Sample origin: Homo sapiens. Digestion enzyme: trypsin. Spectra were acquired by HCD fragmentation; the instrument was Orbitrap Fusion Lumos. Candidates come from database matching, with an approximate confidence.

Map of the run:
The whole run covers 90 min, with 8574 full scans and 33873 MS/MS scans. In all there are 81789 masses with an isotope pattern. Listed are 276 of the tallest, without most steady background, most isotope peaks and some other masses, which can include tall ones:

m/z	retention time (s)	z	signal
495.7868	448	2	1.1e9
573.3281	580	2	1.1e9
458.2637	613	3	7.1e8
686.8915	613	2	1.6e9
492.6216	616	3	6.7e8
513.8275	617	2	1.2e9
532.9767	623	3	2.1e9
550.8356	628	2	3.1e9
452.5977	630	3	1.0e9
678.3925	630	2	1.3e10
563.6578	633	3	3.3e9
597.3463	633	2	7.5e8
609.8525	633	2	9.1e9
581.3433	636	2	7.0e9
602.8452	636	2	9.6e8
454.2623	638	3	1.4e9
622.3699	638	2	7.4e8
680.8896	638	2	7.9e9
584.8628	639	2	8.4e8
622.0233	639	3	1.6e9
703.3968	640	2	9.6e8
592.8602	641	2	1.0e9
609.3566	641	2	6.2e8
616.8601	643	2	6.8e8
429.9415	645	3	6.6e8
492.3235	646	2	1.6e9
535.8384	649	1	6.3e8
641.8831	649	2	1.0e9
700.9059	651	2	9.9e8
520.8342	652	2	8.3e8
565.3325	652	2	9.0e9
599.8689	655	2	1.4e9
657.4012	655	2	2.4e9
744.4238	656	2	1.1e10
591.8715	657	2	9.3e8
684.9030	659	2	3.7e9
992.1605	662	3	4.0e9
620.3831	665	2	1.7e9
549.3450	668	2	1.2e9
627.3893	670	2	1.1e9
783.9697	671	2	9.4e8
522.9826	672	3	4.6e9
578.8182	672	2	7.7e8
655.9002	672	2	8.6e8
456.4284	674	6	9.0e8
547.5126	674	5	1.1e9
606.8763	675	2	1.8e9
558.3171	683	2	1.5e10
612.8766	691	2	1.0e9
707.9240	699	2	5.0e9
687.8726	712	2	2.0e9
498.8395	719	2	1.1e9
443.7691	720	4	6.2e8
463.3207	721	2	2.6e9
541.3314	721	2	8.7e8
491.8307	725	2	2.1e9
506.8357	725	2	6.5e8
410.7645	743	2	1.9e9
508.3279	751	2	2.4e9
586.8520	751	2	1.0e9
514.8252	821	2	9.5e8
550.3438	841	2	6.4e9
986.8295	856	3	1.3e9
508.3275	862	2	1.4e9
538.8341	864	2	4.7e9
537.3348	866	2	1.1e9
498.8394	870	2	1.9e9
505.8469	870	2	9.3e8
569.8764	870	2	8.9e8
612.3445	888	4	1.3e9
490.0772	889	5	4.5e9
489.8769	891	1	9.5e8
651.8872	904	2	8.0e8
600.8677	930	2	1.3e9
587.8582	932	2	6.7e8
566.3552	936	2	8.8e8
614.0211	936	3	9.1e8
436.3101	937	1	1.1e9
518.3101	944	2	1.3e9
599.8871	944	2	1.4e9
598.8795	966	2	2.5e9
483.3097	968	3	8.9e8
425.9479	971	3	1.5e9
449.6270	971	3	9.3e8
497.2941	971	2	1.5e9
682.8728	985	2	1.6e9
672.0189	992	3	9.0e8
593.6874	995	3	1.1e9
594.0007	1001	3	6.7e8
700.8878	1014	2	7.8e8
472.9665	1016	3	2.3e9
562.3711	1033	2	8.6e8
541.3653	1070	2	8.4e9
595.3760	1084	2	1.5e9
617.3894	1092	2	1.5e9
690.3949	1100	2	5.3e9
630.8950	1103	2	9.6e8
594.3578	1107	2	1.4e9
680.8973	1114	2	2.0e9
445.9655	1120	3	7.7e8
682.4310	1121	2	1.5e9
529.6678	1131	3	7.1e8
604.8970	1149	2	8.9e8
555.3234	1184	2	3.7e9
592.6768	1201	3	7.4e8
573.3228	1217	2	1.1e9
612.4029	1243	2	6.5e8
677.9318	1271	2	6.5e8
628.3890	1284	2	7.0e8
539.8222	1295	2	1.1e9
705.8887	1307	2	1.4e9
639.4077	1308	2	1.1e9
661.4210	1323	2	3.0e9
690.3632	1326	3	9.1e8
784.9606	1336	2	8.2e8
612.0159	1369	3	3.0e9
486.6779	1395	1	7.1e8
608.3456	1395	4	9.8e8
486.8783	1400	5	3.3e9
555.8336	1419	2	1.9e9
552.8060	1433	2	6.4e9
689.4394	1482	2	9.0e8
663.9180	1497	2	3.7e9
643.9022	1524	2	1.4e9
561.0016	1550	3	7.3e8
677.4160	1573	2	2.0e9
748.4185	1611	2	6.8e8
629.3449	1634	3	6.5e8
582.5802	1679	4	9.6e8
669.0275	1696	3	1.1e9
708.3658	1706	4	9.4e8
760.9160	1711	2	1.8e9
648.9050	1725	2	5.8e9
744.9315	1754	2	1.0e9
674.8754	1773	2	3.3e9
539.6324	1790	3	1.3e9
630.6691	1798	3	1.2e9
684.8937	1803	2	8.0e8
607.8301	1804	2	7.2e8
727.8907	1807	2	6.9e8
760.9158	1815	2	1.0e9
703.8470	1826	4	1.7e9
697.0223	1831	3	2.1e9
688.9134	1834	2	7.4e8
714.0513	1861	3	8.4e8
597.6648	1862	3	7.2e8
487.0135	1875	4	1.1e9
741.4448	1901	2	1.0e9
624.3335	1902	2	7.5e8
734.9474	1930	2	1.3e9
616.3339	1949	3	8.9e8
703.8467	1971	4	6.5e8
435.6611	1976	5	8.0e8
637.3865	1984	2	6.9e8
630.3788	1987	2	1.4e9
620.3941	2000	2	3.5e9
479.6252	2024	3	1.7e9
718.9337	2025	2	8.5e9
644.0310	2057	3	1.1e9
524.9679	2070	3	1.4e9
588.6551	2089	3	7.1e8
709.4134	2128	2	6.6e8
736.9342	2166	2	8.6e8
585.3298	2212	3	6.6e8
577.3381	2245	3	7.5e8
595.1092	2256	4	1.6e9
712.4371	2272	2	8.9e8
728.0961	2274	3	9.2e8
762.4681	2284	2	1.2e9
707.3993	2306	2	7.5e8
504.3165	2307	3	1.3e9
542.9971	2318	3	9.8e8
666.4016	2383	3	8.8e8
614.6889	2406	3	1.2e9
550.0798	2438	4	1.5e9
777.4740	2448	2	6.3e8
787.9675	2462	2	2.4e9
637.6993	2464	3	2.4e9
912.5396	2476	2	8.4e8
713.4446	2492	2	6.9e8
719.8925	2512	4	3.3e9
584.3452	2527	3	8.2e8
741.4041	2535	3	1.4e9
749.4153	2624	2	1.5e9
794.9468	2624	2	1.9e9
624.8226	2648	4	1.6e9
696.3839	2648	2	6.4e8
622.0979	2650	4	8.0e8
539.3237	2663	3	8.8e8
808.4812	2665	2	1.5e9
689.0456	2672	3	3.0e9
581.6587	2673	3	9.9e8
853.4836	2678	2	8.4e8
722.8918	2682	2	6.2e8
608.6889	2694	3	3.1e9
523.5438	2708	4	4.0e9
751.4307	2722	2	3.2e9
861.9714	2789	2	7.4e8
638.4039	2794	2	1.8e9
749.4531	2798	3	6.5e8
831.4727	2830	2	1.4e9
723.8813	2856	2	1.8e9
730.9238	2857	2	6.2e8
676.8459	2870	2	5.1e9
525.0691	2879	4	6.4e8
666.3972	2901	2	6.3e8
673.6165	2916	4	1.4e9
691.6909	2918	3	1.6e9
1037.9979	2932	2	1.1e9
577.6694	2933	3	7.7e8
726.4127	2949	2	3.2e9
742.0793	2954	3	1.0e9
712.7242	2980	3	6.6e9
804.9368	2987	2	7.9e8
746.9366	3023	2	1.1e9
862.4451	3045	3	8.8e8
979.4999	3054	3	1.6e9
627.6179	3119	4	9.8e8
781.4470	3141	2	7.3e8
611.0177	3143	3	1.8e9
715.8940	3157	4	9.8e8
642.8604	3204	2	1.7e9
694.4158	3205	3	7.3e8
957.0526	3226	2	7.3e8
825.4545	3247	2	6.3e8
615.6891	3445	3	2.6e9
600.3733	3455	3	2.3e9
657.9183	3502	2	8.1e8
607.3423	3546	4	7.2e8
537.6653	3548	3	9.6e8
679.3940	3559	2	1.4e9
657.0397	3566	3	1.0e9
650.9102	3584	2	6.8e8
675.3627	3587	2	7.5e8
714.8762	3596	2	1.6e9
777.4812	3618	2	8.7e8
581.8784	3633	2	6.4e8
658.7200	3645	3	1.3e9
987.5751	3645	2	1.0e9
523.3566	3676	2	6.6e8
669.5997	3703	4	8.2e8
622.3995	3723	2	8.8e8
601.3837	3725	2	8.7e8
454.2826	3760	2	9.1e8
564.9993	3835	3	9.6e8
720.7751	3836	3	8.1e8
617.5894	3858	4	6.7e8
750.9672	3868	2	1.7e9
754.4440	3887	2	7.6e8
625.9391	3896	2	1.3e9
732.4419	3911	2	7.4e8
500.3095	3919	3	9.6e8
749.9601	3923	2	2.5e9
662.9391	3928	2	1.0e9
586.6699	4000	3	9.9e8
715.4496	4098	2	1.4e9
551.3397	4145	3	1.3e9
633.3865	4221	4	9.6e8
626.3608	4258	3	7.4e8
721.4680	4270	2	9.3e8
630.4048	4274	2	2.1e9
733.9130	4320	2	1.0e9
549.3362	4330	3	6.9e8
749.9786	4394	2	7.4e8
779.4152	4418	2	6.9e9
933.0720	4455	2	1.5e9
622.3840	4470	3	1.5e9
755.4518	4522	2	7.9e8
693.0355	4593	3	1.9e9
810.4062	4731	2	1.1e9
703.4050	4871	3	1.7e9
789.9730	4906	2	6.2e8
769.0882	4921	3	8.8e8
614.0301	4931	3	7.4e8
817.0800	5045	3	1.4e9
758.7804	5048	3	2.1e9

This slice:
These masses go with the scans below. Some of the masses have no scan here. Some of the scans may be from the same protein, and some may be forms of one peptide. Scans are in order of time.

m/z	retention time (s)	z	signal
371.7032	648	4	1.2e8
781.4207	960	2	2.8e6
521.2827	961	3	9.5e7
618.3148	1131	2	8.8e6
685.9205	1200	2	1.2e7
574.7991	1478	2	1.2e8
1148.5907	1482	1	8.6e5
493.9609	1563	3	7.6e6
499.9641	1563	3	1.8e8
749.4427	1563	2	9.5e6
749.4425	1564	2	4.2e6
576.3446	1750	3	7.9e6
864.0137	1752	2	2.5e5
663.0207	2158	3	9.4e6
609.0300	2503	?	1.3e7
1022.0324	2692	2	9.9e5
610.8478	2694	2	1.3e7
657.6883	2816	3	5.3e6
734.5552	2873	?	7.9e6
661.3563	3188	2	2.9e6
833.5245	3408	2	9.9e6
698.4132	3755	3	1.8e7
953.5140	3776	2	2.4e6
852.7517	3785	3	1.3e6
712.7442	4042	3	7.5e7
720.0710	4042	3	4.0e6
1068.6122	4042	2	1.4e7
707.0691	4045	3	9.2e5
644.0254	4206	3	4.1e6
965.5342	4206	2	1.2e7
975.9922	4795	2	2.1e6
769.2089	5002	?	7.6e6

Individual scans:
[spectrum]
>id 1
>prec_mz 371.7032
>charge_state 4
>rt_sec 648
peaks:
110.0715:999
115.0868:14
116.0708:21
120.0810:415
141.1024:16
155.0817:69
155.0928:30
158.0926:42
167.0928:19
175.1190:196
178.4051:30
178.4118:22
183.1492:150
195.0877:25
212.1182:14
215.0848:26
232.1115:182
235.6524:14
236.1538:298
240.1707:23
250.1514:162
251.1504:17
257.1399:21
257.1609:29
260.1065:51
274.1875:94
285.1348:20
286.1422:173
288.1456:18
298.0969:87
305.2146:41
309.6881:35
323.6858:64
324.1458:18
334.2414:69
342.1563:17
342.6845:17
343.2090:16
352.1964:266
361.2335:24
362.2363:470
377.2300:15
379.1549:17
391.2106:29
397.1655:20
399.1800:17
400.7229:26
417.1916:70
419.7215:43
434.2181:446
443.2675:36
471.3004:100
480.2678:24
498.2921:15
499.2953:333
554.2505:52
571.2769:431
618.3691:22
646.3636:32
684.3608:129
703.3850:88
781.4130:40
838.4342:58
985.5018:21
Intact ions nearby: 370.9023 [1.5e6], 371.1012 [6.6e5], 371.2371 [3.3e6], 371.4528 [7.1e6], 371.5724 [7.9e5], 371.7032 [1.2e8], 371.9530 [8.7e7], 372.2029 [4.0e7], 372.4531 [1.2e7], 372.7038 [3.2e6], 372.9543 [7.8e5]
Labelled peaks:
175.1190: y1
274.1875: y2
434.2181: y3
571.2769: y4
286.1422: y4++
684.3608: y5
342.6845: y5++
781.4130: y6
391.2106: y6++
838.4342: y7
419.7215: y7++
985.5018: y8
362.2363: b1
499.2953: b2
250.1514: b2++
646.3636: b3
323.6858: b3++
703.3850: b4
352.1964: b4++
400.7229: b5++
158.0926: y1-NH3
257.1609: y2-NH3
417.1916: y3-NH3
554.2505: y4-NH3
334.2414: a1
471.3004: a2
618.3691: a3
155.0817: int GP
232.1115: int C[Carbamidomethyl]V-CO
251.1504: int IH
257.1399: int HF-CO
260.1065: int C[Carbamidomethyl]V
285.1348: int HF
298.0969: int HC[Carbamidomethyl]
342.1563: int HFG
397.1655: int HC[Carbamidomethyl]V
110.0715: imm. H
120.0810: imm. F
305.2146: cleaved tag
Matches:
  [TMTpro]-GHFGPIHC[Carbamidomethyl]VR | 0.99
From: Serine-threonine kinase receptor-associated protein (STRAP, Q9Y3F4)

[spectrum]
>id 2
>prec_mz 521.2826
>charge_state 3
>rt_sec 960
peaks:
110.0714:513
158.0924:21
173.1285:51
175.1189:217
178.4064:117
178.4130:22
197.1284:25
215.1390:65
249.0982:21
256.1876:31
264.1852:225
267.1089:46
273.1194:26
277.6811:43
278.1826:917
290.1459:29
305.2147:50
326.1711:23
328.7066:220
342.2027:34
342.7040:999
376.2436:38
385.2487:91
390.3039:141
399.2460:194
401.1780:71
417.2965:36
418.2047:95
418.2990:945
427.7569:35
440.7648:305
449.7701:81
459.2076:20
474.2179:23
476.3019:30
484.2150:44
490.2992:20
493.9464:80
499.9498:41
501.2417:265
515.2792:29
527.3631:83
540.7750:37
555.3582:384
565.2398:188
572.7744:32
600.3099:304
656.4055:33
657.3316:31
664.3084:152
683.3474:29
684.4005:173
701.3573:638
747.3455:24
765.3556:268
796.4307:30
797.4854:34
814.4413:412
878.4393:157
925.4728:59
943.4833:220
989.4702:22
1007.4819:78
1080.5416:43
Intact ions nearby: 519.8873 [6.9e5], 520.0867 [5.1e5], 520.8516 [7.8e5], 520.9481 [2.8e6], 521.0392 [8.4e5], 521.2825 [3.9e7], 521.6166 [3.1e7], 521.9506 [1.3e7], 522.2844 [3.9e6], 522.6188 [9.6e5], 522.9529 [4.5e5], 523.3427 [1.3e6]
Labelled peaks:
175.1189: y1
290.1459: y2
418.2047: y3
565.2398: y4
664.3084: y5
765.3556: y6
878.4393: y7
1007.4819: y8
572.7744: y9++
418.2990: b1
555.3582: b2
278.1826: b2++
684.4005: b3
342.7040: b3++
797.4854: b4
399.2460: b4++
449.7701: b5++
158.0924: y1-NH3
273.1194: y2-NH3
401.1780: y3-NH3
501.2417: y4-CH4SO
600.3099: y5-CH4SO
701.3573: y6-CH4SO
747.3455: y6-H2O
814.4413: y7-CH4SO
943.4833: y8-CH4SO
989.4702: y8-H2O
1080.5416: y9-CH4SO
540.7750: y9-CH4SO++
440.7648: b5-H2O++
490.2992: b6-H2O++
390.3039: a1
527.3631: a2
656.4055: a3
499.9498: precursor-CH4SO+++
515.2792: precursor-H2O+++
197.1284: int LT-H2O
215.1390: int LT
249.0982: int HE-H2O
267.1089: int HE
110.0714: imm. H
305.2147: cleaved tag
Matches:
  [TMTpro]-LHELTVM[Oxidation]QDR | 0.99
From: Kinesin-1 heavy chain (KIF5B, P33176)

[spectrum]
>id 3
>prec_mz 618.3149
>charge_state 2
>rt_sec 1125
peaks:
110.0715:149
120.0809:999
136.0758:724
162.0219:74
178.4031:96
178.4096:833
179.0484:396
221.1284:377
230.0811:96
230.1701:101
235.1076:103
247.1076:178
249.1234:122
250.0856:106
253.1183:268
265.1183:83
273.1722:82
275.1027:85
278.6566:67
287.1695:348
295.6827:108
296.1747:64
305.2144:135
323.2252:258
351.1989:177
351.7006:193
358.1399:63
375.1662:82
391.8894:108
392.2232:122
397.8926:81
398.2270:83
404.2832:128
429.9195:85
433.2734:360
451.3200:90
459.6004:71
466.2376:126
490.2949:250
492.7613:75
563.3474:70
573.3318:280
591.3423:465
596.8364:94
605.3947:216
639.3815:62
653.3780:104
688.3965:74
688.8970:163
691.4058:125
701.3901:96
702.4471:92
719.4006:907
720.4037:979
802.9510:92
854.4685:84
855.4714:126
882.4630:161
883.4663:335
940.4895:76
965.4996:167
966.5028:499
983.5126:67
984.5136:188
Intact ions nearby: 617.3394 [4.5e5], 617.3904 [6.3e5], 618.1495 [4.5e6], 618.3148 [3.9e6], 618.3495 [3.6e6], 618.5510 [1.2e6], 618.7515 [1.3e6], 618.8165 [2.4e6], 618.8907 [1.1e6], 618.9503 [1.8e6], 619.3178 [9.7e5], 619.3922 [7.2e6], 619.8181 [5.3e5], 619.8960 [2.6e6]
Labelled peaks:
253.1183: y2
433.2734: b1
490.2949: b2
591.3423: b3
719.4006: b4
882.4630: b5
983.5126: b6
235.1076: y2-H2O
573.3318: b3-H2O
701.3901: b4-H2O
965.4996: b6-H2O
563.3474: a3
691.4058: a4
854.4685: a5
221.1284: int TF-CO
247.1076: int YT-H2O
249.1234: int TF
265.1183: int YT
120.0809: imm. F
136.0758: imm. Y
305.2144: cleaved tag
Matches:
  [TMTpro]-QGTQYTFS | 0.99
From: FACT complex subunit SSRP1 (SSRP1, Q08945)

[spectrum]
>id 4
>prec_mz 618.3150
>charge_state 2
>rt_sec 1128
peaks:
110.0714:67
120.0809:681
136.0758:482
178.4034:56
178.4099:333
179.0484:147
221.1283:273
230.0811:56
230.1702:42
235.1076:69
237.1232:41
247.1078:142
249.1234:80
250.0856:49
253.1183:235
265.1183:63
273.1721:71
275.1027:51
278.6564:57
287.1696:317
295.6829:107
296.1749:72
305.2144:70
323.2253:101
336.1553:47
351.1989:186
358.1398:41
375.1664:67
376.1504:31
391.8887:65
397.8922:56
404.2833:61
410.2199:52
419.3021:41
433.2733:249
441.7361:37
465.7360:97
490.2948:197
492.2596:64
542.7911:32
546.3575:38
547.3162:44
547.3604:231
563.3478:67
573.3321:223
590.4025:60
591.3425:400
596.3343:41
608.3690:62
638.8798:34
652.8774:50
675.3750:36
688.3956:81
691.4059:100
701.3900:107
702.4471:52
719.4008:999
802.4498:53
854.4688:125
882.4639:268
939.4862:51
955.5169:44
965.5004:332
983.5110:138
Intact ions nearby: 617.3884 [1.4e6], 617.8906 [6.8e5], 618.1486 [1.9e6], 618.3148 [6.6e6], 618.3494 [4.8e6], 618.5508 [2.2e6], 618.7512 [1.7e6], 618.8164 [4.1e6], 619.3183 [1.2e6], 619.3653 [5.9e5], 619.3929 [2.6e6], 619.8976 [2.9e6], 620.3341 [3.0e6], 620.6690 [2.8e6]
Same precursor as scan 3 and at about the same time. Shared peaks include that scan's b1, b2, b3, b4, b5, b6 and y2.
Labelled peaks:
253.1183: y2
433.2733: b1
490.2948: b2
591.3425: b3
719.4008: b4
882.4639: b5
983.5110: b6
235.1076: y2-H2O
336.1553: y3-H2O
573.3321: b3-H2O
701.3900: b4-H2O
965.5004: b6-H2O
563.3478: a3
691.4059: a4
854.4688: a5
955.5169: a6
221.1283: int TF-CO
237.1232: int YT-CO
247.1078: int YT-H2O
249.1234: int TF
265.1183: int YT
120.0809: imm. F
136.0758: imm. Y
305.2144: cleaved tag
Matches:
  [TMTpro]-QGTQYTFS | 0.99
From: FACT complex subunit SSRP1 (SSRP1, Q08945)

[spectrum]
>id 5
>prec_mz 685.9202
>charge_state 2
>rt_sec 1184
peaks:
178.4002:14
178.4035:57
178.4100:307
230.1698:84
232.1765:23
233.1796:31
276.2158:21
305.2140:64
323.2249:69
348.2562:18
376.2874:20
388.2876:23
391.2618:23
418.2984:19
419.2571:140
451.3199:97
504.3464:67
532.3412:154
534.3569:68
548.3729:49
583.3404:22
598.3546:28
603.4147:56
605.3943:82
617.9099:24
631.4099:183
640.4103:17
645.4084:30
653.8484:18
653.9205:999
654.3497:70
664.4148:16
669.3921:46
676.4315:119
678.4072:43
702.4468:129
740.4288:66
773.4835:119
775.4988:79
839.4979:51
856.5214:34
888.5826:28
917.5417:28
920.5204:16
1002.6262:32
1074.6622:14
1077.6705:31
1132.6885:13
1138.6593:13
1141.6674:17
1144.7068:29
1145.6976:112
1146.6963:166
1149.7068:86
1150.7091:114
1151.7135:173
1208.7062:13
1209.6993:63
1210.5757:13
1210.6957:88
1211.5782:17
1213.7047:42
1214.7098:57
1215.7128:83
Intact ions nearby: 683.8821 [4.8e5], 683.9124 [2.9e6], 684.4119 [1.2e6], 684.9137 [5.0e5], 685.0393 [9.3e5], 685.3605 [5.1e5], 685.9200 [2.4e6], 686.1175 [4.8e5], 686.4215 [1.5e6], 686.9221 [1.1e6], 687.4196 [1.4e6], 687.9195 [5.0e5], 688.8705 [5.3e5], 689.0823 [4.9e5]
Labelled peaks:
451.3199: y1
598.3546: y2
669.3921: y3
740.4288: y4
839.4979: y5
419.2571: b1
532.3412: b2
631.4099: b3
702.4468: b4
773.4835: b5
920.5204: b6
534.3569: y2-CH4SO
605.3943: y3-CH4SO
676.4315: y4-CH4SO
775.4988: y5-CH4SO
888.5826: y6-CH4SO
856.5214: b6-CH4SO
391.2618: a1
504.3464: a2
603.4147: a3
653.9205: precursor-CH4SO++
305.2140: cleaved tag
Matches:
  [TMTpro]-NIVAAM[Oxidation]K[TMTpro] | 0.99
From: Flavin reductase (NADPH) (BLVRB, P30043)

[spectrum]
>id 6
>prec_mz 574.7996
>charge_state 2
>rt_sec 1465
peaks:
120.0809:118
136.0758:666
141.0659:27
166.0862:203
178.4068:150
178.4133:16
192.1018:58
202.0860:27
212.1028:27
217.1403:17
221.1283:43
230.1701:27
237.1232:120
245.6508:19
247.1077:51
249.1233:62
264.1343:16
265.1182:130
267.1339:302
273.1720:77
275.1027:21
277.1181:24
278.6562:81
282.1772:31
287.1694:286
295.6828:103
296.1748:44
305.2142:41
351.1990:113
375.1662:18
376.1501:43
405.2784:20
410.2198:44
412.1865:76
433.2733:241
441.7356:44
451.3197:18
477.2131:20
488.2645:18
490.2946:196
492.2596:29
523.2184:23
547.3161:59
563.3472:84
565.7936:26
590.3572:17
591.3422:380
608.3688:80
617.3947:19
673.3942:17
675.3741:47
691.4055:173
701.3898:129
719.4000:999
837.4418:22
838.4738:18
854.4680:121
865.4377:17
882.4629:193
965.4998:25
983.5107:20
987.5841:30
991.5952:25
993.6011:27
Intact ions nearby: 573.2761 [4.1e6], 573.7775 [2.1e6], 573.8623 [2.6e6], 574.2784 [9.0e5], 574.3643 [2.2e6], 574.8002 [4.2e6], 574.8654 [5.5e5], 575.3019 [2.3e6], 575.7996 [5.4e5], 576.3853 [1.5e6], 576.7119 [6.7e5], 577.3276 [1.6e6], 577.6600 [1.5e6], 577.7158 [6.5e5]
Compared with scan 3, the neutral mass is about 87.03 Da lighter. Shared peaks include scan 3's b1, b2, b3, b4, b5 and b6. Shifted by that mass: that scan's y2 to 166.0862 (y1 here).
Labelled peaks:
166.0862: y1
267.1339: y2
433.2733: b1
490.2946: b2
591.3422: b3
719.4000: b4
882.4629: b5
983.5107: b6
249.1233: y2-H2O
412.1865: y3-H2O
701.3898: b4-H2O
865.4377: b5-NH3
965.4998: b6-H2O
405.2784: a1
563.3472: a3
691.4055: a4
854.4680: a5
565.7936: precursor-H2O++
237.1232: int YT-CO
247.1077: int YT-H2O
265.1182: int YT
120.0809: imm. F
136.0758: imm. Y
305.2142: cleaved tag
Matches:
  [TMTpro]-QGTQYTF | 0.99
From: FACT complex subunit SSRP1 (SSRP1, Q08945)

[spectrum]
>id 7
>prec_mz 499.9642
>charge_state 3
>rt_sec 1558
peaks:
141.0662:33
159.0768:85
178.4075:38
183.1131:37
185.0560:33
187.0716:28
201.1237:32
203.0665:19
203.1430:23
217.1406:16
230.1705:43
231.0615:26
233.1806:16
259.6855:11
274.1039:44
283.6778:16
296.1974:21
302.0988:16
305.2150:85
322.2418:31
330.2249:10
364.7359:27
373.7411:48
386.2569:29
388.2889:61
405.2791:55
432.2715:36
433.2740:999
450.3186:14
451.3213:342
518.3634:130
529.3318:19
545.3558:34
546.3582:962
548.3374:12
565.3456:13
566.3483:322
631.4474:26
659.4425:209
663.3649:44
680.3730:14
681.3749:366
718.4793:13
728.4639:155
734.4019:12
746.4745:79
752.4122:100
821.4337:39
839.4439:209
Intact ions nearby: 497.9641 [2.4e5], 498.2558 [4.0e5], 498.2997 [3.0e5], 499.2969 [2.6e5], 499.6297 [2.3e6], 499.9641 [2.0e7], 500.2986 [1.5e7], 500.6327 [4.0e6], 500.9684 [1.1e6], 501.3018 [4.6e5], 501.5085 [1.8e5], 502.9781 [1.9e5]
Labelled peaks:
451.3213: y1
566.3483: y2
283.6778: y2++
681.3749: y3
752.4122: y4
839.4439: y5
433.2740: b1
546.3582: b2
659.4425: b3
746.4745: b4
548.3374: y2-H2O
663.3649: y3-H2O
734.4019: y4-H2O
821.4337: y5-H2O
529.3318: b2-NH3
728.4639: b4-H2O
405.2791: a1
518.3634: a2
631.4474: a3
718.4793: a4
141.0662: int SA-H2O
159.0768: int SA
183.1131: int LS-H2O
187.0716: int AD
201.1237: int LS
203.0665: int DD-CO
231.0615: int DD
274.1039: int SAD
302.0988: int ADD
305.2150: cleaved tag
Matches:
  [TMTpro]-QILSADDK[TMTpro] | 0.99
From: Serine-threonine kinase receptor-associated protein (STRAP, Q9Y3F4)

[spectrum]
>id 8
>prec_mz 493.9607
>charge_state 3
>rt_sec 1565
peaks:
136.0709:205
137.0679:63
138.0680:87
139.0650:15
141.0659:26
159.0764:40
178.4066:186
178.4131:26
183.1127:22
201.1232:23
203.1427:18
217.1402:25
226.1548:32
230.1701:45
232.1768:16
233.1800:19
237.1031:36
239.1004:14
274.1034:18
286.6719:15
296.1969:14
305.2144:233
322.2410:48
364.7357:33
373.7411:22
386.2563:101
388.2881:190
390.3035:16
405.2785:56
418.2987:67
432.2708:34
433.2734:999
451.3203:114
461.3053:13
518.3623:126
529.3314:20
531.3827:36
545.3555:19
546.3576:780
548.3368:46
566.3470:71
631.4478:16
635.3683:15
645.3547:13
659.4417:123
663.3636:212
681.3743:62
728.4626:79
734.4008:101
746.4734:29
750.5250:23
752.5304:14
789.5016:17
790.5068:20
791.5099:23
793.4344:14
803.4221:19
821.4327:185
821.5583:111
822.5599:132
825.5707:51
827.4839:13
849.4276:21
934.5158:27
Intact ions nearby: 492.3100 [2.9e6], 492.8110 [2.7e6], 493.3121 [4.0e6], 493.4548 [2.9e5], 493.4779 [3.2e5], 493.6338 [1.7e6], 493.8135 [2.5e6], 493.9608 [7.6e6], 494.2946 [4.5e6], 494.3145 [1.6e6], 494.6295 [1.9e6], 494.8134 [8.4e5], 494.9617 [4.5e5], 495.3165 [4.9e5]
Labelled peaks: nothing assigned
Matches: not identified

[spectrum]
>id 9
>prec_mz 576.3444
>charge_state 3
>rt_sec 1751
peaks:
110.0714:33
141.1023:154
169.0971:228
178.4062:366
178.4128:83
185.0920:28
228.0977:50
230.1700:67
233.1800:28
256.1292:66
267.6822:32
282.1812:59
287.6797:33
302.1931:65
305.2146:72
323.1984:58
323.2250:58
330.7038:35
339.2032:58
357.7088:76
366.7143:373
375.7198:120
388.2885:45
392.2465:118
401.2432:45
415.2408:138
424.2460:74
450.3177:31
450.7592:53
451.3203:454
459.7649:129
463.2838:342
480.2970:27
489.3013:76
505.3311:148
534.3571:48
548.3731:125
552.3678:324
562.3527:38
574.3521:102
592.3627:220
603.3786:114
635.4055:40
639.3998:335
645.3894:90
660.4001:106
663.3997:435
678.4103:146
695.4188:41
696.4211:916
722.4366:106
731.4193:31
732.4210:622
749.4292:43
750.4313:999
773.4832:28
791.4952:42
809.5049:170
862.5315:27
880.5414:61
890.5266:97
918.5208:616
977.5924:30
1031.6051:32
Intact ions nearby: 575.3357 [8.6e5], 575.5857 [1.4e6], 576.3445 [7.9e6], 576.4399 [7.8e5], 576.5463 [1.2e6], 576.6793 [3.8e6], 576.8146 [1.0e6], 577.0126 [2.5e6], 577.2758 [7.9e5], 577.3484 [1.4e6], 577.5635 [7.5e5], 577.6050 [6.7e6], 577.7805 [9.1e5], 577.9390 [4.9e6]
Labelled peaks:
451.3203: y1
552.3678: y2
639.3998: y3
696.4211: y4
809.5049: y5
880.5414: y6
977.5924: y7
489.3013: y7++
392.2465: b1
505.3311: b2
592.3627: b3
663.3997: b4
750.4313: b5
918.5208: b7
1031.6051: b8
534.3571: y2-H2O
267.6822: y2-H2O++
678.4103: y4-H2O
791.4952: y5-H2O
862.5315: y6-H2O
480.2970: y7-H2O++
574.3521: b3-H2O
645.3894: b4-H2O
732.4210: b5-H2O
635.4055: a4
722.4366: a5
890.5266: a7
141.1023: int PA-CO
169.0971: int PA
185.0920: int SP
256.1292: int ASP
282.1812: int PAL
339.2032: int PALG
305.2146: cleaved tag
Matches:
  [TMTpro]-SLSASPALGSTK[TMTpro] | 0.99
From: NAD kinase (NADK, O95544)

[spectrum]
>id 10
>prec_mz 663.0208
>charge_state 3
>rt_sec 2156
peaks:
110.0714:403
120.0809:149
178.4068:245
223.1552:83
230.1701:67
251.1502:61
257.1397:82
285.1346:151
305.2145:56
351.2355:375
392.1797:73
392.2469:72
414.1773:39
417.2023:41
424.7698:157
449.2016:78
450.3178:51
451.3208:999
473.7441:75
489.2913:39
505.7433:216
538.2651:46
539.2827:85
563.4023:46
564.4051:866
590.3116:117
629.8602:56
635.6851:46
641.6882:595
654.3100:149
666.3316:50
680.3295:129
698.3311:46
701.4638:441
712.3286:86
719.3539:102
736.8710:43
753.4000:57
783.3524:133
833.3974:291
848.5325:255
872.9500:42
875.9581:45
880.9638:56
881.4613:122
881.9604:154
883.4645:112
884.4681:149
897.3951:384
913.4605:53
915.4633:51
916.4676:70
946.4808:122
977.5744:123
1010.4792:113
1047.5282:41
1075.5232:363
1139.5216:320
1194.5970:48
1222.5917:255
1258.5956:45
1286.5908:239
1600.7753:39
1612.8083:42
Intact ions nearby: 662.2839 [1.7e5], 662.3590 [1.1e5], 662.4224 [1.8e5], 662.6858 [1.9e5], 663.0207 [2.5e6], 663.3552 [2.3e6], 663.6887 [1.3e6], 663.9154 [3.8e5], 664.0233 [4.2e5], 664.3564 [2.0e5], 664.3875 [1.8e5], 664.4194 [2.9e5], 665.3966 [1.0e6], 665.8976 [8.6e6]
Labelled peaks:
451.3208: y1
564.4051: y2
701.4638: y3
351.2355: y3++
848.5325: y4
424.7698: y4++
977.5744: y5
489.2913: y5++
392.2469: b1
539.2827: b2
654.3100: b3
783.3524: b4
897.3951: b5
1010.4792: b6
1139.5216: b7
1286.5908: b8
712.3286: b9++
590.3116: b3-CH4SO
719.3539: b4-CH4SO
833.3974: b5-CH4SO
946.4808: b6-CH4SO
1075.5232: b7-CH4SO
1222.5917: b8-CH4SO
1258.5956: a8
641.6882: precursor-CH4SO+++
223.1552: int HI-CO
251.1502: int HI
257.1397: int FH-CO
285.1346: int FH
414.1773: int EFH
110.0714: imm. H
120.0809: imm. F
305.2145: cleaved tag
Matches:
  [TMTpro]-SM[Oxidation]DENLEFHIK[TMTpro] | 0.99
From: Kinesin-1 heavy chain (KIF5B, P33176) (or a close relative)

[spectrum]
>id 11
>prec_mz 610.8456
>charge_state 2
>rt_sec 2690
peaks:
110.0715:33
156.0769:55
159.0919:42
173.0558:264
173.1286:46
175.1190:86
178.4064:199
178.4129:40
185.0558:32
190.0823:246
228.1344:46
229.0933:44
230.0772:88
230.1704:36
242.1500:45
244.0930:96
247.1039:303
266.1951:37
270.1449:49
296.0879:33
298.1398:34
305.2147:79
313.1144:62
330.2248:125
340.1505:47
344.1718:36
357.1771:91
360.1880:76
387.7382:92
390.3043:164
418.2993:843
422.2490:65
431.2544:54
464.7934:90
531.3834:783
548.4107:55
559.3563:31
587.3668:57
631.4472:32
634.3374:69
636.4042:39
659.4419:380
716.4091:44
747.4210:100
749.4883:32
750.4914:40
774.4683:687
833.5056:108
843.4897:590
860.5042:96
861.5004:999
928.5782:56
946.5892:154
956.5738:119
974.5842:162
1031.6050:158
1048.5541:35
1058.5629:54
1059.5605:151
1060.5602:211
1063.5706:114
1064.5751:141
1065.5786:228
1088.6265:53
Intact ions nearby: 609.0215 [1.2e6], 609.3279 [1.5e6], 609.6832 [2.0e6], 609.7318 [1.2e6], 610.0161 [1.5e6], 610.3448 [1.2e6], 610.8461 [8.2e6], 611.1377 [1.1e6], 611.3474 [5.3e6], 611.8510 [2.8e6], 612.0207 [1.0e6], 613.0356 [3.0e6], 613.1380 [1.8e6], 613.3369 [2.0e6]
Labelled peaks:
190.0823: y2
247.1039: y3
360.1880: y4
418.2993: b1
531.3834: b2
659.4419: b3
774.4683: b4
861.5004: b5
974.5842: b6
1031.6050: b7
1088.6265: b8
173.0558: y2-NH3
229.0933: y3-H2O
230.0772: y3-NH3
843.4897: b5-H2O
956.5738: b6-H2O
390.3043: a1
631.4472: a3
833.5056: a5
946.5892: a6
228.1344: int LGG
242.1500: int LQ
244.0930: int QD
357.1771: int LQD
305.2147: cleaved tag
Matches:
  [TMTpro]-ILQDSLGGN | 0.70
  [TMTpro]-LLQDSLGGN | 0.25
From: Kinesin-1 heavy chain (KIF5B, P33176) (or a close relative)

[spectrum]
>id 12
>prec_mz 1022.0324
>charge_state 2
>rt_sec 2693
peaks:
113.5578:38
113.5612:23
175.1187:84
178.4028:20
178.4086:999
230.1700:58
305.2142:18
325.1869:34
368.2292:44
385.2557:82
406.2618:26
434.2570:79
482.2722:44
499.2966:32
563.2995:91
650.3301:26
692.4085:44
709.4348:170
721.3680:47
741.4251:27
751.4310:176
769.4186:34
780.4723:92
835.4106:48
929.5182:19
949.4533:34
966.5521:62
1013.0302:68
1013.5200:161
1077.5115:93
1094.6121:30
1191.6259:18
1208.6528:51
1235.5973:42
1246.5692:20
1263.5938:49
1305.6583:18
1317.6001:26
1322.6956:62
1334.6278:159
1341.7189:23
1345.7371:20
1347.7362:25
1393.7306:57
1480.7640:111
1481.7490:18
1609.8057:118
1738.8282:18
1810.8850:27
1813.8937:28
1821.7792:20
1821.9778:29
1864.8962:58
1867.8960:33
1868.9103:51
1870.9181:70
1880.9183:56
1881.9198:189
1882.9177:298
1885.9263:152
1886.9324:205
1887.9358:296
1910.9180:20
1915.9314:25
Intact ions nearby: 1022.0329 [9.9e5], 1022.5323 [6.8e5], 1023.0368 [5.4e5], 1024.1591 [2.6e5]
Labelled peaks:
175.1187: y1
385.2557: y3
499.2966: y4
709.4348: y6
780.4723: y7
966.5521: y8
1094.6121: y9
1208.6528: y10
1322.6956: y11
1393.7306: y12
1480.7640: y13
1609.8057: y14
434.2570: b1
563.2995: b2
650.3301: b3
721.3680: b4
835.4106: b5
949.4533: b6
1077.5115: b7
1263.5938: b8
1334.6278: b9
368.2292: y3-NH3
482.2722: y4-NH3
692.4085: y6-NH3
1191.6259: y10-NH3
1305.6583: y11-NH3
1246.5692: b8-NH3
1317.6001: b9-NH3
1738.8282: b13-NH3
406.2618: a1
1235.5973: a8
1013.0302: precursor-H2O++
1013.5200: precursor-NH3++
325.1869: int PLN
305.2142: cleaved tag
Matches:
  [TMTpro]-EESANNQWAPLNPIR | 0.99
From: Protein jagged-2 (JAG2, Q9Y219)

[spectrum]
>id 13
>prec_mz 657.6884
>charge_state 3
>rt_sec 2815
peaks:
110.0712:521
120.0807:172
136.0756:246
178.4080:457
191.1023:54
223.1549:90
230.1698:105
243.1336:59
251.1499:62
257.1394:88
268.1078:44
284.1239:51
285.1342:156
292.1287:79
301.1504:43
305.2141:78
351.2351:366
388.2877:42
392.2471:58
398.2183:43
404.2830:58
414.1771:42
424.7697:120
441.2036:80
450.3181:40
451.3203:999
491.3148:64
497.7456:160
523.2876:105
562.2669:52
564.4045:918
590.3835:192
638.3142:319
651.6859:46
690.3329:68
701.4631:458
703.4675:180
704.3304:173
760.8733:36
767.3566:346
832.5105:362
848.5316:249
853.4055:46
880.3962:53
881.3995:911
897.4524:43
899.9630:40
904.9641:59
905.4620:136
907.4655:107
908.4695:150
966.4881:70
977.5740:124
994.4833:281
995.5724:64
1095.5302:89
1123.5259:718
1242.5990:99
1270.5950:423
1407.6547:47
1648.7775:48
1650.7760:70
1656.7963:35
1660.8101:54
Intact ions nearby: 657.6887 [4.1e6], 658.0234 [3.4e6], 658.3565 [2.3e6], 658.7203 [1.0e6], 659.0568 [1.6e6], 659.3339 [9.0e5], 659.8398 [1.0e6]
Relative to scan 10, the neutral mass is about 16.00 Da lighter. Recurring here: scan 10's b1, y1, y2, y3, y3++, y4, y4++ and y5. Moved by the same mass: that scan's b2 to 523.2876, b3 to 638.3142, b4 to 767.3566, b5 to 881.3995, b6 to 994.4833.
Labelled peaks:
451.3203: y1
564.4045: y2
701.4631: y3
351.2351: y3++
848.5316: y4
424.7697: y4++
977.5740: y5
392.2471: b1
523.2876: b2
638.3142: b3
767.3566: b4
881.3995: b5
994.4833: b6
1123.5259: b7
1270.5950: b8
1407.6547: b9
704.3304: b9++
760.8733: b10++
853.4055: a5
966.4881: a6
1095.5302: a7
1242.5990: a8
651.6859: precursor-H2O+++
223.1549: int HI-CO
243.1336: int LE
251.1499: int HI
257.1394: int FH-CO
285.1342: int FH
398.2183: int FHI
414.1771: int EFH
110.0712: imm. H
120.0807: imm. F
305.2141: cleaved tag
Matches:
  [TMTpro]-SMDENLEFHIK[TMTpro] | 0.99
From: Kinesin-1 heavy chain (KIF5B, P33176) (or a close relative)

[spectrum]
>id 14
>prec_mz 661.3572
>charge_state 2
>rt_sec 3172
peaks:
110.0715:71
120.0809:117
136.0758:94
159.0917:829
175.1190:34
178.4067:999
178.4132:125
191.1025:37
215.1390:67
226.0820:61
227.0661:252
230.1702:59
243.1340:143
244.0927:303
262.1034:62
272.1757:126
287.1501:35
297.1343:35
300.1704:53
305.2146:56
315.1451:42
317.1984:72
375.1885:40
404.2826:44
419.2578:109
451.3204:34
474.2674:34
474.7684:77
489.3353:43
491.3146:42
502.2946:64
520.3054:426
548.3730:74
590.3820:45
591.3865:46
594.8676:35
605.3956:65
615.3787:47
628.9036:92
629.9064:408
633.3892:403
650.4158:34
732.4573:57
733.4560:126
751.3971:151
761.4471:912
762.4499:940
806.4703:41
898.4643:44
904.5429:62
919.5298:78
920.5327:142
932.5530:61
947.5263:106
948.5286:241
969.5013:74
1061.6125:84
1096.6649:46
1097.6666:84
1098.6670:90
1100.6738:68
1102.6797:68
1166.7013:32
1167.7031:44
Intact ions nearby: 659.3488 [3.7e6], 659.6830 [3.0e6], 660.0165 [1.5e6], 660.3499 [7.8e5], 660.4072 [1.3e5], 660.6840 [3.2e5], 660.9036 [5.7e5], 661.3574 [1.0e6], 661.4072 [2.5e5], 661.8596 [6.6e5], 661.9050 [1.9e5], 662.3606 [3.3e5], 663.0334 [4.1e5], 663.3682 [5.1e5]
Labelled peaks:
262.1034: y2
375.1885: y3
419.2578: b1
520.3054: b2
633.3892: b3
761.4471: b4
947.5263: b5
244.0927: y2-H2O
502.2946: b2-H2O
615.3787: b3-H2O
605.3956: a3
733.4560: a4
919.5298: a5
159.0917: imm. W
305.2146: cleaved tag
Matches:
  [TMTpro]-NTIQWLEN | 0.98
From: Kinesin-1 heavy chain (KIF5B, P33176)

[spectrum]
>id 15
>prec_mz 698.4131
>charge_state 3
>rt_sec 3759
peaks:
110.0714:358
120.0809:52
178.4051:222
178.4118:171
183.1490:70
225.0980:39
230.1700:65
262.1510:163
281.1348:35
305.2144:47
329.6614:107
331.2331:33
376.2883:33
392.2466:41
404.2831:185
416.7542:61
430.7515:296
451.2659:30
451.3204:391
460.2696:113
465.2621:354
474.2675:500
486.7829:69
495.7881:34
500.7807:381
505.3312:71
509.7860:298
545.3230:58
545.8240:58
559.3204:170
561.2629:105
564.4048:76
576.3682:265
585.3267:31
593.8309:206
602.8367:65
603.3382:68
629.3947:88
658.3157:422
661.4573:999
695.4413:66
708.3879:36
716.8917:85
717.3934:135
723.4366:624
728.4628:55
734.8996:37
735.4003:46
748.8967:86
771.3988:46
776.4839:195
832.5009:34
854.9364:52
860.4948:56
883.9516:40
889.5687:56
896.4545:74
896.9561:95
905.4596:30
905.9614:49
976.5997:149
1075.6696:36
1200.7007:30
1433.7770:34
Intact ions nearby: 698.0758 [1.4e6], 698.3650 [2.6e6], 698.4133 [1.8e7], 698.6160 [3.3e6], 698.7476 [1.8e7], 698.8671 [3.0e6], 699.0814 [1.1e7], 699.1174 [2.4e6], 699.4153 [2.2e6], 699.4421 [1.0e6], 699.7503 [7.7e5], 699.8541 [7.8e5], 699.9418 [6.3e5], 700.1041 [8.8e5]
Labelled peaks:
451.3204: y1
564.4048: y2
661.4573: y3
331.2331: y3++
776.4839: y4
889.5687: y5
976.5997: y6
1075.6696: y7
392.2466: b1
505.3312: b2
576.3682: b3
723.4366: b4
860.4948: b5
430.7515: b5++
474.2675: b6++
509.7860: b7++
559.3204: b8++
602.8367: b9++
716.8917: b11++
465.2621: b6-H2O++
500.7807: b7-H2O++
593.8309: b9-H2O++
695.4413: a4
832.5009: a5
225.0980: int HS
110.0714: imm. H
120.0809: imm. F
305.2144: cleaved tag
603.3382: b9++ isotope
717.3934: b11++ isotope
Matches:
  [TMTpro]-SIAFHSAVSLDPIK[TMTpro] | 0.99
From: Serine-threonine kinase receptor-associated protein (STRAP, Q9Y3F4)

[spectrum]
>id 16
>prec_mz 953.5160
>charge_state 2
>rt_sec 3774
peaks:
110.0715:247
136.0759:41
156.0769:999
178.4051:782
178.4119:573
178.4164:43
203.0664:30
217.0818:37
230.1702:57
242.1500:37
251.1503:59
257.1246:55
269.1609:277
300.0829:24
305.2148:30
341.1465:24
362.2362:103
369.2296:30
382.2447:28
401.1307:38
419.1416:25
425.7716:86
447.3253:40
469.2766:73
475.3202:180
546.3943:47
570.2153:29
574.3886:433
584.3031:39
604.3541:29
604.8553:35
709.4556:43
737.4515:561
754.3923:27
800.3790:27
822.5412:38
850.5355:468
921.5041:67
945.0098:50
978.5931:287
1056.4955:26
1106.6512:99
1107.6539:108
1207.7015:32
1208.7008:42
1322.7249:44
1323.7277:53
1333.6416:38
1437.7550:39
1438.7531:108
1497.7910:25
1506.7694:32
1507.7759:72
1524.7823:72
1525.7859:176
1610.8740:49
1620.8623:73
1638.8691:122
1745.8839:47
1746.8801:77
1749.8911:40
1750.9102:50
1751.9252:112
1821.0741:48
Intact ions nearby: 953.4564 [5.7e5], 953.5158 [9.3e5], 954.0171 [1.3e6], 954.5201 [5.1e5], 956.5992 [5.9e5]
Labelled peaks:
156.0769: y1
269.1609: y2
382.2447: y3
469.2766: y4
584.3031: y5
800.3790: y7
1056.4955: y9
362.2362: b1
475.3202: b2
574.3886: b3
737.4515: b4
850.5355: b5
978.5931: b6
1106.6512: b7
1207.7015: b8
1322.7249: b9
1437.7550: b10
1524.7823: b11
251.1503: y2-H2O
1506.7694: b11-H2O
447.3253: a2
546.3943: a3
709.4556: a4
822.5412: a5
945.0098: precursor-NH3++
203.0664: int DS
217.0818: int TD
242.1500: int IQ
257.1246: int QQ
419.1416: int TDDS
110.0715: imm. H
136.0759: imm. Y
305.2148: cleaved tag
1107.6539: b7 isotope
1208.7008: b8 isotope
1323.7277: b9 isotope
Matches:
  [TMTpro]-GLVYIQQTDDSLIH | 0.99
From: Proteasomal ubiquitin receptor ADRM1 (ADRM1, Q16186)

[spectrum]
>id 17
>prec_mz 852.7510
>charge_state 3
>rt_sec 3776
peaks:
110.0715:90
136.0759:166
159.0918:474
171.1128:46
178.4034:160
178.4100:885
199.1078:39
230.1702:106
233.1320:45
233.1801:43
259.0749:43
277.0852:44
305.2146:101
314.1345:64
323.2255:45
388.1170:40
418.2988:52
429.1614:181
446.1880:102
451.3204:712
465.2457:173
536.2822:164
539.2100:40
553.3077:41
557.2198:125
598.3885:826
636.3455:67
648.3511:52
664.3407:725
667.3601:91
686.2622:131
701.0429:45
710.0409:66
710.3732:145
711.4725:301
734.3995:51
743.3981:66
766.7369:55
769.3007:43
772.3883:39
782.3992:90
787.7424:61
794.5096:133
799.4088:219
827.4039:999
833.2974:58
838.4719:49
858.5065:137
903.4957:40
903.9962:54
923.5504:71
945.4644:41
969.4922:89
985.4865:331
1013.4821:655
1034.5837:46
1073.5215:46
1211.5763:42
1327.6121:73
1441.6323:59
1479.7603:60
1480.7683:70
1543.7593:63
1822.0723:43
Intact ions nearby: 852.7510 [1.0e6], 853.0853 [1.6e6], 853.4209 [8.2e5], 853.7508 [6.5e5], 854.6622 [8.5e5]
Labelled peaks:
451.3204: y1
598.3885: y2
711.4725: y3
858.5065: y4
1543.7593: y10
772.3883: y10++
465.2457: b1
536.2822: b2
664.3407: b3
827.4039: b4
1013.4821: b5
1211.5763: b7
1441.6323: b9
794.5096: y4-CH4SO
923.5504: y5-CH4SO
1479.7603: y10-CH4SO
636.3455: a3
799.4088: a4
985.4865: a5
171.1128: int PT-CO
199.1078: int PT
259.0749: int EM[Oxidation]-H2O
277.0852: int EM[Oxidation]
314.1345: int PTD
429.1614: int PTDD
557.2198: int PTDDQ
686.2622: int PTDDQE
136.0759: imm. Y
159.0918: imm. W
305.2146: cleaved tag
1480.7683: y10-CH4SO isotope
Matches:
  [TMTpro]-C[Carbamidomethyl]AQYWPTDDQEM[Oxidation]LFK[TMTpro] | 0.99
From: Tyrosine-protein phosphatase non-receptor type 2 (PTPN2, P17706)

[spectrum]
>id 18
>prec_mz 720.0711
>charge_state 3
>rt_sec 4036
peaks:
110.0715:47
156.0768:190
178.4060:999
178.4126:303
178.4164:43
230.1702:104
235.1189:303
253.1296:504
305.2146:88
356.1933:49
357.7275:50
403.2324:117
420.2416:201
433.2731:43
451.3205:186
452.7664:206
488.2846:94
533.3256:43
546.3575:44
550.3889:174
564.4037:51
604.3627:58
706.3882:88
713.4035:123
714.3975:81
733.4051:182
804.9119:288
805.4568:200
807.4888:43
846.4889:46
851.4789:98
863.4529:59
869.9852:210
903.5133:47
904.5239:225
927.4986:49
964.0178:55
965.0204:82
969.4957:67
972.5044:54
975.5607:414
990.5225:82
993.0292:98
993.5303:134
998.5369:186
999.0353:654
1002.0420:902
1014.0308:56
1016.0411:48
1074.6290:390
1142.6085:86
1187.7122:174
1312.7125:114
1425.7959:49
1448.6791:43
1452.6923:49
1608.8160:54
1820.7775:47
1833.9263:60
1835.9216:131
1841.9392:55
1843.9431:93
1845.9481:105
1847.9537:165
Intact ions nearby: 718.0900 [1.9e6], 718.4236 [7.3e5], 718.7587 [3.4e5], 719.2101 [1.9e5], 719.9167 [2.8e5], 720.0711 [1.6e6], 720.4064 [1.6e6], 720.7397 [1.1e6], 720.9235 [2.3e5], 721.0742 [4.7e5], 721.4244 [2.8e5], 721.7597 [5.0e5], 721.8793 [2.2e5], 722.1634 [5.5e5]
Labelled peaks:
451.3205: y1
550.3889: y2
972.5044: y6
1142.6085: y8
1312.7125: y10
1425.7959: y11
713.4035: y11++
869.9852: y14++
420.2416: b1
533.3256: b2
604.3627: b3
733.4051: b4
846.4889: b5
903.5133: b6
1608.8160: b13
714.3975: precursor-NH3+++
305.2146: cleaved tag
Matches:
  [TMTpro]-DLAEIGIAVGNNDVK[TMTpro] with a sodium ion in place of a proton (+21.982 Da) (unlocalised) | 0.90
From: Kinesin-1 heavy chain (KIF5B, P33176)

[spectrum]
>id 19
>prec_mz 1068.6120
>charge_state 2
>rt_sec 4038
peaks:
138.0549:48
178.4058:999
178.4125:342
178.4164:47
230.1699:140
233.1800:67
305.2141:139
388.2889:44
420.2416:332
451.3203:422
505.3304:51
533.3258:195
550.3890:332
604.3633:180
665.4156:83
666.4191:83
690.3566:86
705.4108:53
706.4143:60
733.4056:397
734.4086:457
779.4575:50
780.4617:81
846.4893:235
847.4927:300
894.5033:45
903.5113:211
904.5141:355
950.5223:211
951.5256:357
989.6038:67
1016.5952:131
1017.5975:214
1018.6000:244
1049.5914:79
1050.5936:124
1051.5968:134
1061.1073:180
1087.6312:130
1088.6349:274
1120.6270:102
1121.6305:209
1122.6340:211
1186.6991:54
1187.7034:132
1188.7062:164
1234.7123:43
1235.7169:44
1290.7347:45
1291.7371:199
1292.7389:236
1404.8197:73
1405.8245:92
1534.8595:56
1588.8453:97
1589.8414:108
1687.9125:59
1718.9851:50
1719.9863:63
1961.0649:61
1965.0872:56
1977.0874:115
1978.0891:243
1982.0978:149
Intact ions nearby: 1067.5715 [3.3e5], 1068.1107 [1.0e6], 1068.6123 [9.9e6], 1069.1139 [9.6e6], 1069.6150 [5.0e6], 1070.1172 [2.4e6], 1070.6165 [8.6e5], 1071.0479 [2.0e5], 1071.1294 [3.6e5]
Against scan 18, this peptide measures about 21.98 Da lighter. The peaks in common include that scan's b1, b2, b3, b4, b5, b6, y1 and y2. Shifted by that mass: that scan's y6 to 950.5223, y8 to 1120.6270, y10 to 1290.7347.
Labelled peaks:
451.3203: y1
550.3890: y2
665.4156: y3
779.4575: y4
950.5223: y6
1049.5914: y7
1120.6270: y8
1290.7347: y10
420.2416: b1
533.3258: b2
604.3633: b3
733.4056: b4
846.4893: b5
903.5113: b6
1016.5952: b7
1087.6312: b8
1186.6991: b9
505.3304: a2
705.4108: a4
305.2141: cleaved tag
Matches:
  [TMTpro]-DLAEIGIAVGNNDVK[TMTpro] | 0.99
From: Kinesin-1 heavy chain (KIF5B, P33176)

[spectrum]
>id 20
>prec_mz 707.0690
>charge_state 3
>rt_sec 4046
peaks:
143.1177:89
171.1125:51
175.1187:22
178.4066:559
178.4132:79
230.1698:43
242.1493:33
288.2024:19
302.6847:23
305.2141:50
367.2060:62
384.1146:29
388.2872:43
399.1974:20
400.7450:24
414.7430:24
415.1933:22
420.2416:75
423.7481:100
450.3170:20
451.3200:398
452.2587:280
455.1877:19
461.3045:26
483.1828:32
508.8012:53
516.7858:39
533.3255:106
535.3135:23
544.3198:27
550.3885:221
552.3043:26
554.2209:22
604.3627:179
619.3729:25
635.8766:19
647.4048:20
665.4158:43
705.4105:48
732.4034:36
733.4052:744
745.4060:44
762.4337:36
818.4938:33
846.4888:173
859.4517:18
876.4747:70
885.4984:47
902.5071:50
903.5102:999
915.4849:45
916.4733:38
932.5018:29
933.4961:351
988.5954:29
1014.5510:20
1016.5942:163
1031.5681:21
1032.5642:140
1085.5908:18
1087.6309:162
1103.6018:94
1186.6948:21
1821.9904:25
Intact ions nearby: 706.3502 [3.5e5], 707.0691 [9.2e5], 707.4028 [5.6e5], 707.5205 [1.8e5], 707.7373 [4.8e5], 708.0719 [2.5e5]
Against scan 19, this peptide measures about 17.02 Da lighter. Recurring here: that scan's b5, b6, b7, b8, b9, y1, y2 and y3. Moved by the same mass: that scan's y4 to 762.4337, y6 to 933.4961, y7 to 1032.5642, y8 to 1103.6018.
Labelled peaks:
451.3200: y1
550.3885: y2
665.4158: y3
762.4337: y4
876.4747: y5
933.4961: y6
1032.5642: y7
516.7858: y7++
1103.6018: y8
552.3043: y8++
420.2416: b1
533.3255: b2
604.3627: b3
733.4052: b4
846.4888: b5
903.5102: b6
1016.5942: b7
1087.6309: b8
1186.6948: b9
647.4048: y3-H2O
745.4060: y4-NH3
859.4517: y5-NH3
915.4849: y6-H2O
916.4733: y6-NH3
1014.5510: y7-H2O
1085.5908: y8-H2O
885.4984: b6-H2O
705.4105: a4
818.4938: a5
988.5954: a7
143.1177: int IG-CO
171.1125: int IG
242.1493: int GIA
384.1146: int GNN[Ammonia-loss]D
305.2141: cleaved tag
Matches:
  [TMTpro]-DLAEIGIAVGNN[Ammonia-loss]DVK[TMTpro] | 0.70
  something unlisted | 0.30
From: Kinesin-1 heavy chain (KIF5B, P33176), if the peptide is right

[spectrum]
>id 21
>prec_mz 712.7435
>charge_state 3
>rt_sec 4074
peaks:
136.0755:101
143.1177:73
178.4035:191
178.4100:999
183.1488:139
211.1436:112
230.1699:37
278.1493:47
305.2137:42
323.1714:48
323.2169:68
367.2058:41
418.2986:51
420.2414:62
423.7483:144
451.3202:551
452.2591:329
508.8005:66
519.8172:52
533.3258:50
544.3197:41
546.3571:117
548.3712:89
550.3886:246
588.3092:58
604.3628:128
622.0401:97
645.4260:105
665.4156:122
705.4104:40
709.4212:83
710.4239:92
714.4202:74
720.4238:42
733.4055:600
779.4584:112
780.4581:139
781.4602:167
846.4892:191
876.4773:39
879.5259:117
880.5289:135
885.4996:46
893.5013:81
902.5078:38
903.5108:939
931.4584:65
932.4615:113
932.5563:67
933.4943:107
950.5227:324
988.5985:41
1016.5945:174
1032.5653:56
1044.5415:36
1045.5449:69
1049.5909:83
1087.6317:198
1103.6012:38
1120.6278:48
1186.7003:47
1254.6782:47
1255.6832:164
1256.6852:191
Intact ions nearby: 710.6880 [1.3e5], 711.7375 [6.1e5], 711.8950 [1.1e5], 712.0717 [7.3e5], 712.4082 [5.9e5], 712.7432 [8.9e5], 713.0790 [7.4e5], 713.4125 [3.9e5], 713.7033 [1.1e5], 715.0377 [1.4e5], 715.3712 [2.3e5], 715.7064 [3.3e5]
Same neutral mass as scan 19, in a different charge state. The peaks in common include that scan's b9, y1, y2, y3, y4, y6, y7 and y8.
Labelled peaks:
451.3202: y1
550.3886: y2
665.4156: y3
779.4584: y4
893.5013: y5
950.5227: y6
1049.5909: y7
1120.6278: y8
420.2414: b1
533.3258: b2
604.3628: b3
733.4055: b4
846.4892: b5
903.5108: b6
1016.5945: b7
1087.6317: b8
1186.7003: b9
876.4773: y5-NH3
933.4943: y6-NH3
1032.5653: y7-NH3
1103.6012: y8-NH3
885.4996: b6-H2O
705.4104: a4
988.5985: a7
305.2137: cleaved tag
Matches:
  [TMTpro]-DLAEIGIAVGNNDVK[TMTpro] | 0.99
From: Kinesin-1 heavy chain (KIF5B, P33176)
Probably co-isolated: [TMTpro]-LQYAVPIISQQGEVAGR (3+, m/z 711.74): b2 546.3571, y6 588.3092, b3 709.4212, b4 780.4581, b5 879.5259, y9 931.4584, y10 1044.5415, y12 1254.6782

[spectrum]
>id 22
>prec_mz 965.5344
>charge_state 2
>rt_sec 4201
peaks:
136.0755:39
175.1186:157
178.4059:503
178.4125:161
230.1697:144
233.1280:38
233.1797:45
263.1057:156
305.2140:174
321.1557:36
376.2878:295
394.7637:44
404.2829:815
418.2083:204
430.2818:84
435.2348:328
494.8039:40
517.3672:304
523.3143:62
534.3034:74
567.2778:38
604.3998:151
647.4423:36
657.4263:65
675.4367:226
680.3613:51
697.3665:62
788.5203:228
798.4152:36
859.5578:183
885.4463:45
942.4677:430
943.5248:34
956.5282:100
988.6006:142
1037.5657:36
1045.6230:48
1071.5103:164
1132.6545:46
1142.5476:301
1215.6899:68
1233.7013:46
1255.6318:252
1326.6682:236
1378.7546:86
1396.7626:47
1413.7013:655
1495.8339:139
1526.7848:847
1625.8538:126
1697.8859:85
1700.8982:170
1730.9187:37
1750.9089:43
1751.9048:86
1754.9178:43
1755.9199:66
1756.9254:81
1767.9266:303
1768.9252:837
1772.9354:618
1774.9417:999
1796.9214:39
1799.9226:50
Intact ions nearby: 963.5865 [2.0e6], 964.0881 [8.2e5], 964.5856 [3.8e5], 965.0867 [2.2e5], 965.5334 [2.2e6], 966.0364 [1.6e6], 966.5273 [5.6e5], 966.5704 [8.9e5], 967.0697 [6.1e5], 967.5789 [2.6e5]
Labelled peaks:
175.1186: y1
435.2348: y3
534.3034: y4
697.3665: y5
798.4152: y6
885.4463: y7
942.4677: y8
1071.5103: y9
1142.5476: y10
1255.6318: y11
1326.6682: y12
1413.7013: y13
1526.7848: y14
404.2829: b1
517.3672: b2
604.3998: b3
675.4367: b4
788.5203: b5
859.5578: b6
988.6006: b7
1045.6230: b8
1132.6545: b9
1233.7013: b10
1396.7626: b11
1495.8339: b12
321.1557: y2-NH3
418.2083: y3-NH3
657.4263: b4-H2O
1215.6899: b10-H2O
1378.7546: b11-H2O
376.2878: a1
647.4423: a4
956.5282: precursor-H2O++
136.0755: imm. Y
305.2140: cleaved tag
Matches:
  [TMTpro]-VISALAEGSTYVPYR | 0.99
From: Kinesin-1 heavy chain (KIF5B, P33176)

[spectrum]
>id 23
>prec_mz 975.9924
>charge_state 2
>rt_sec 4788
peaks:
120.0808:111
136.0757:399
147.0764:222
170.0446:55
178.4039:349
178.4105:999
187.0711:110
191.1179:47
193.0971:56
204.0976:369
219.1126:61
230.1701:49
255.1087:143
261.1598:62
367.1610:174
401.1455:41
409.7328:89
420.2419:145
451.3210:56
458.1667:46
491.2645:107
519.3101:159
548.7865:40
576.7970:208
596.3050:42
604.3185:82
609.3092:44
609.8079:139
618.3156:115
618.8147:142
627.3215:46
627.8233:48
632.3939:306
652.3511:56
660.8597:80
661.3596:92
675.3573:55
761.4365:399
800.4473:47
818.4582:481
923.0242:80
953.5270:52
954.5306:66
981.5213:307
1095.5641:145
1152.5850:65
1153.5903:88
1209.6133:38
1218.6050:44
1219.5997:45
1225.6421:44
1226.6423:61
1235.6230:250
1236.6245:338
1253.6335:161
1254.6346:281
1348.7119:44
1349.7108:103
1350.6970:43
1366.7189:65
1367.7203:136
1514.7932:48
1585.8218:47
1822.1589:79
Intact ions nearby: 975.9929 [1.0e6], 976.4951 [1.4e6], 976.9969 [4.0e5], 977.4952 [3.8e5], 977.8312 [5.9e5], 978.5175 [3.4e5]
Labelled peaks:
147.0764: y1
204.0976: y2
367.1610: y3
420.2419: b1
519.3101: b2
632.3939: b3
761.4365: b4
818.4582: b5
981.5213: b6
1095.5641: b7
1152.5850: b8
1253.6335: b9
1366.7189: b10
187.0711: y2-NH3
800.4473: b5-H2O
1235.6230: b9-H2O
1348.7119: b10-H2O
953.5270: a6
1225.6421: a9
191.1179: int FA-CO
219.1126: int FA
261.1598: int IF
120.0808: imm. F
136.0757: imm. Y
1153.5903: b8 isotope
1226.6423: a9 isotope
1236.6245: b9-H2O isotope
Matches:
  [TMTpro]-DVLEGYNGTIFAYGQ | 0.99
From: Kinesin-1 heavy chain (KIF5B, P33176) (or a close relative)

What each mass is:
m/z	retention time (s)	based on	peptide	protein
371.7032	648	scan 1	[TMTpro]-GHFGPIHC[Carbamidomethyl]VR	STRAP
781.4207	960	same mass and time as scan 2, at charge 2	[TMTpro]-LHELTVM[Oxidation]QDR	KIF5B
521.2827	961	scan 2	[TMTpro]-LHELTVM[Oxidation]QDR	KIF5B
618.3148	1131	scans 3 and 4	[TMTpro]-QGTQYTFS	SSRP1
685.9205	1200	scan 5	[TMTpro]-NIVAAM[Oxidation]K[TMTpro]	BLVRB
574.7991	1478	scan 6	[TMTpro]-QGTQYTF	SSRP1
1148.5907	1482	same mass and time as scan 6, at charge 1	[TMTpro]-QGTQYTF	SSRP1
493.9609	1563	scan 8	unlabelled	-
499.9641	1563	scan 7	[TMTpro]-QILSADDK[TMTpro]	STRAP
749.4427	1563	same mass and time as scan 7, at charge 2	[TMTpro]-QILSADDK[TMTpro]	STRAP
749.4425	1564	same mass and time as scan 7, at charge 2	[TMTpro]-QILSADDK[TMTpro]	STRAP
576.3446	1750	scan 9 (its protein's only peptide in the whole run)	[TMTpro]-SLSASPALGSTK[TMTpro]	NADK (rests on one peptide)
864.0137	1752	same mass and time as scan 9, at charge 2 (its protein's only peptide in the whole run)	[TMTpro]-SLSASPALGSTK[TMTpro]	NADK (rests on one peptide)
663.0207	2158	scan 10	[TMTpro]-SM[Oxidation]DENLEFHIK[TMTpro]	KIF5B (or a close relative)
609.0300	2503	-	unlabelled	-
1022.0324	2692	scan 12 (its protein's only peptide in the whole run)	[TMTpro]-EESANNQWAPLNPIR	JAG2 (rests on one peptide)
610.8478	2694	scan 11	[TMTpro]-ILQDSLGGN (I or L uncertain)	KIF5B (or a close relative)
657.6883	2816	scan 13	[TMTpro]-SMDENLEFHIK[TMTpro]	KIF5B (or a close relative)
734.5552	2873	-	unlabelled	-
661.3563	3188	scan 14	[TMTpro]-NTIQWLEN	KIF5B
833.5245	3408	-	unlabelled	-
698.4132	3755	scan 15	[TMTpro]-SIAFHSAVSLDPIK[TMTpro]	STRAP
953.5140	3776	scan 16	[TMTpro]-GLVYIQQTDDSLIH	ADRM1
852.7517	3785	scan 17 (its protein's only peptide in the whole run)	[TMTpro]-C[Carbamidomethyl]AQYWPTDDQEM[Oxidation]LFK[TMTpro]	PTPN2 (rests on one peptide)
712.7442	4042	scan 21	[TMTpro]-DLAEIGIAVGNNDVK[TMTpro]	KIF5B
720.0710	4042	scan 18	[TMTpro]-DLAEIGIAVGNNDVK[TMTpro] + a sodium ion in place of a proton (+21.982 Da) (site open)	KIF5B
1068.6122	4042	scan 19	[TMTpro]-DLAEIGIAVGNNDVK[TMTpro]	KIF5B
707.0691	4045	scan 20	[TMTpro]-DLAEIGIAVGNN[Ammonia-loss]DVK[TMTpro] (uncertain)	KIF5B, if the peptide is right
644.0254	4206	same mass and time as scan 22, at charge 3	[TMTpro]-VISALAEGSTYVPYR	KIF5B
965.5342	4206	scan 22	[TMTpro]-VISALAEGSTYVPYR	KIF5B
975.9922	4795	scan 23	[TMTpro]-DVLEGYNGTIFAYGQ	KIF5B (or a close relative)
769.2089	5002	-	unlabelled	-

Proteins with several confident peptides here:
- Scans 1, 7 and 15: 3 peptides of Serine-threonine kinase receptor-associated protein (STRAP, Q9Y3F4). These scans cover residues 157-164, 205-218 and 263-272 of its 350 residues.
- Scans 2, 10, 11, 13, 14, 18, 19, 21, 22 and 23: 7 peptides of Kinesin-1 heavy chain (KIF5B, P33176). These scans cover residues 72-86, 121-131, 264-278, 285-293, 356-363, 561-575 and 765-774 of its 963 residues. 3 of the peptides could also come from a close relative. Scan 20 may belong here too.
- Scans 3, 4 and 6: 2 peptides of FACT complex subunit SSRP1 (SSRP1, Q08945). These scans cover residues 397-404 of its 709 residues.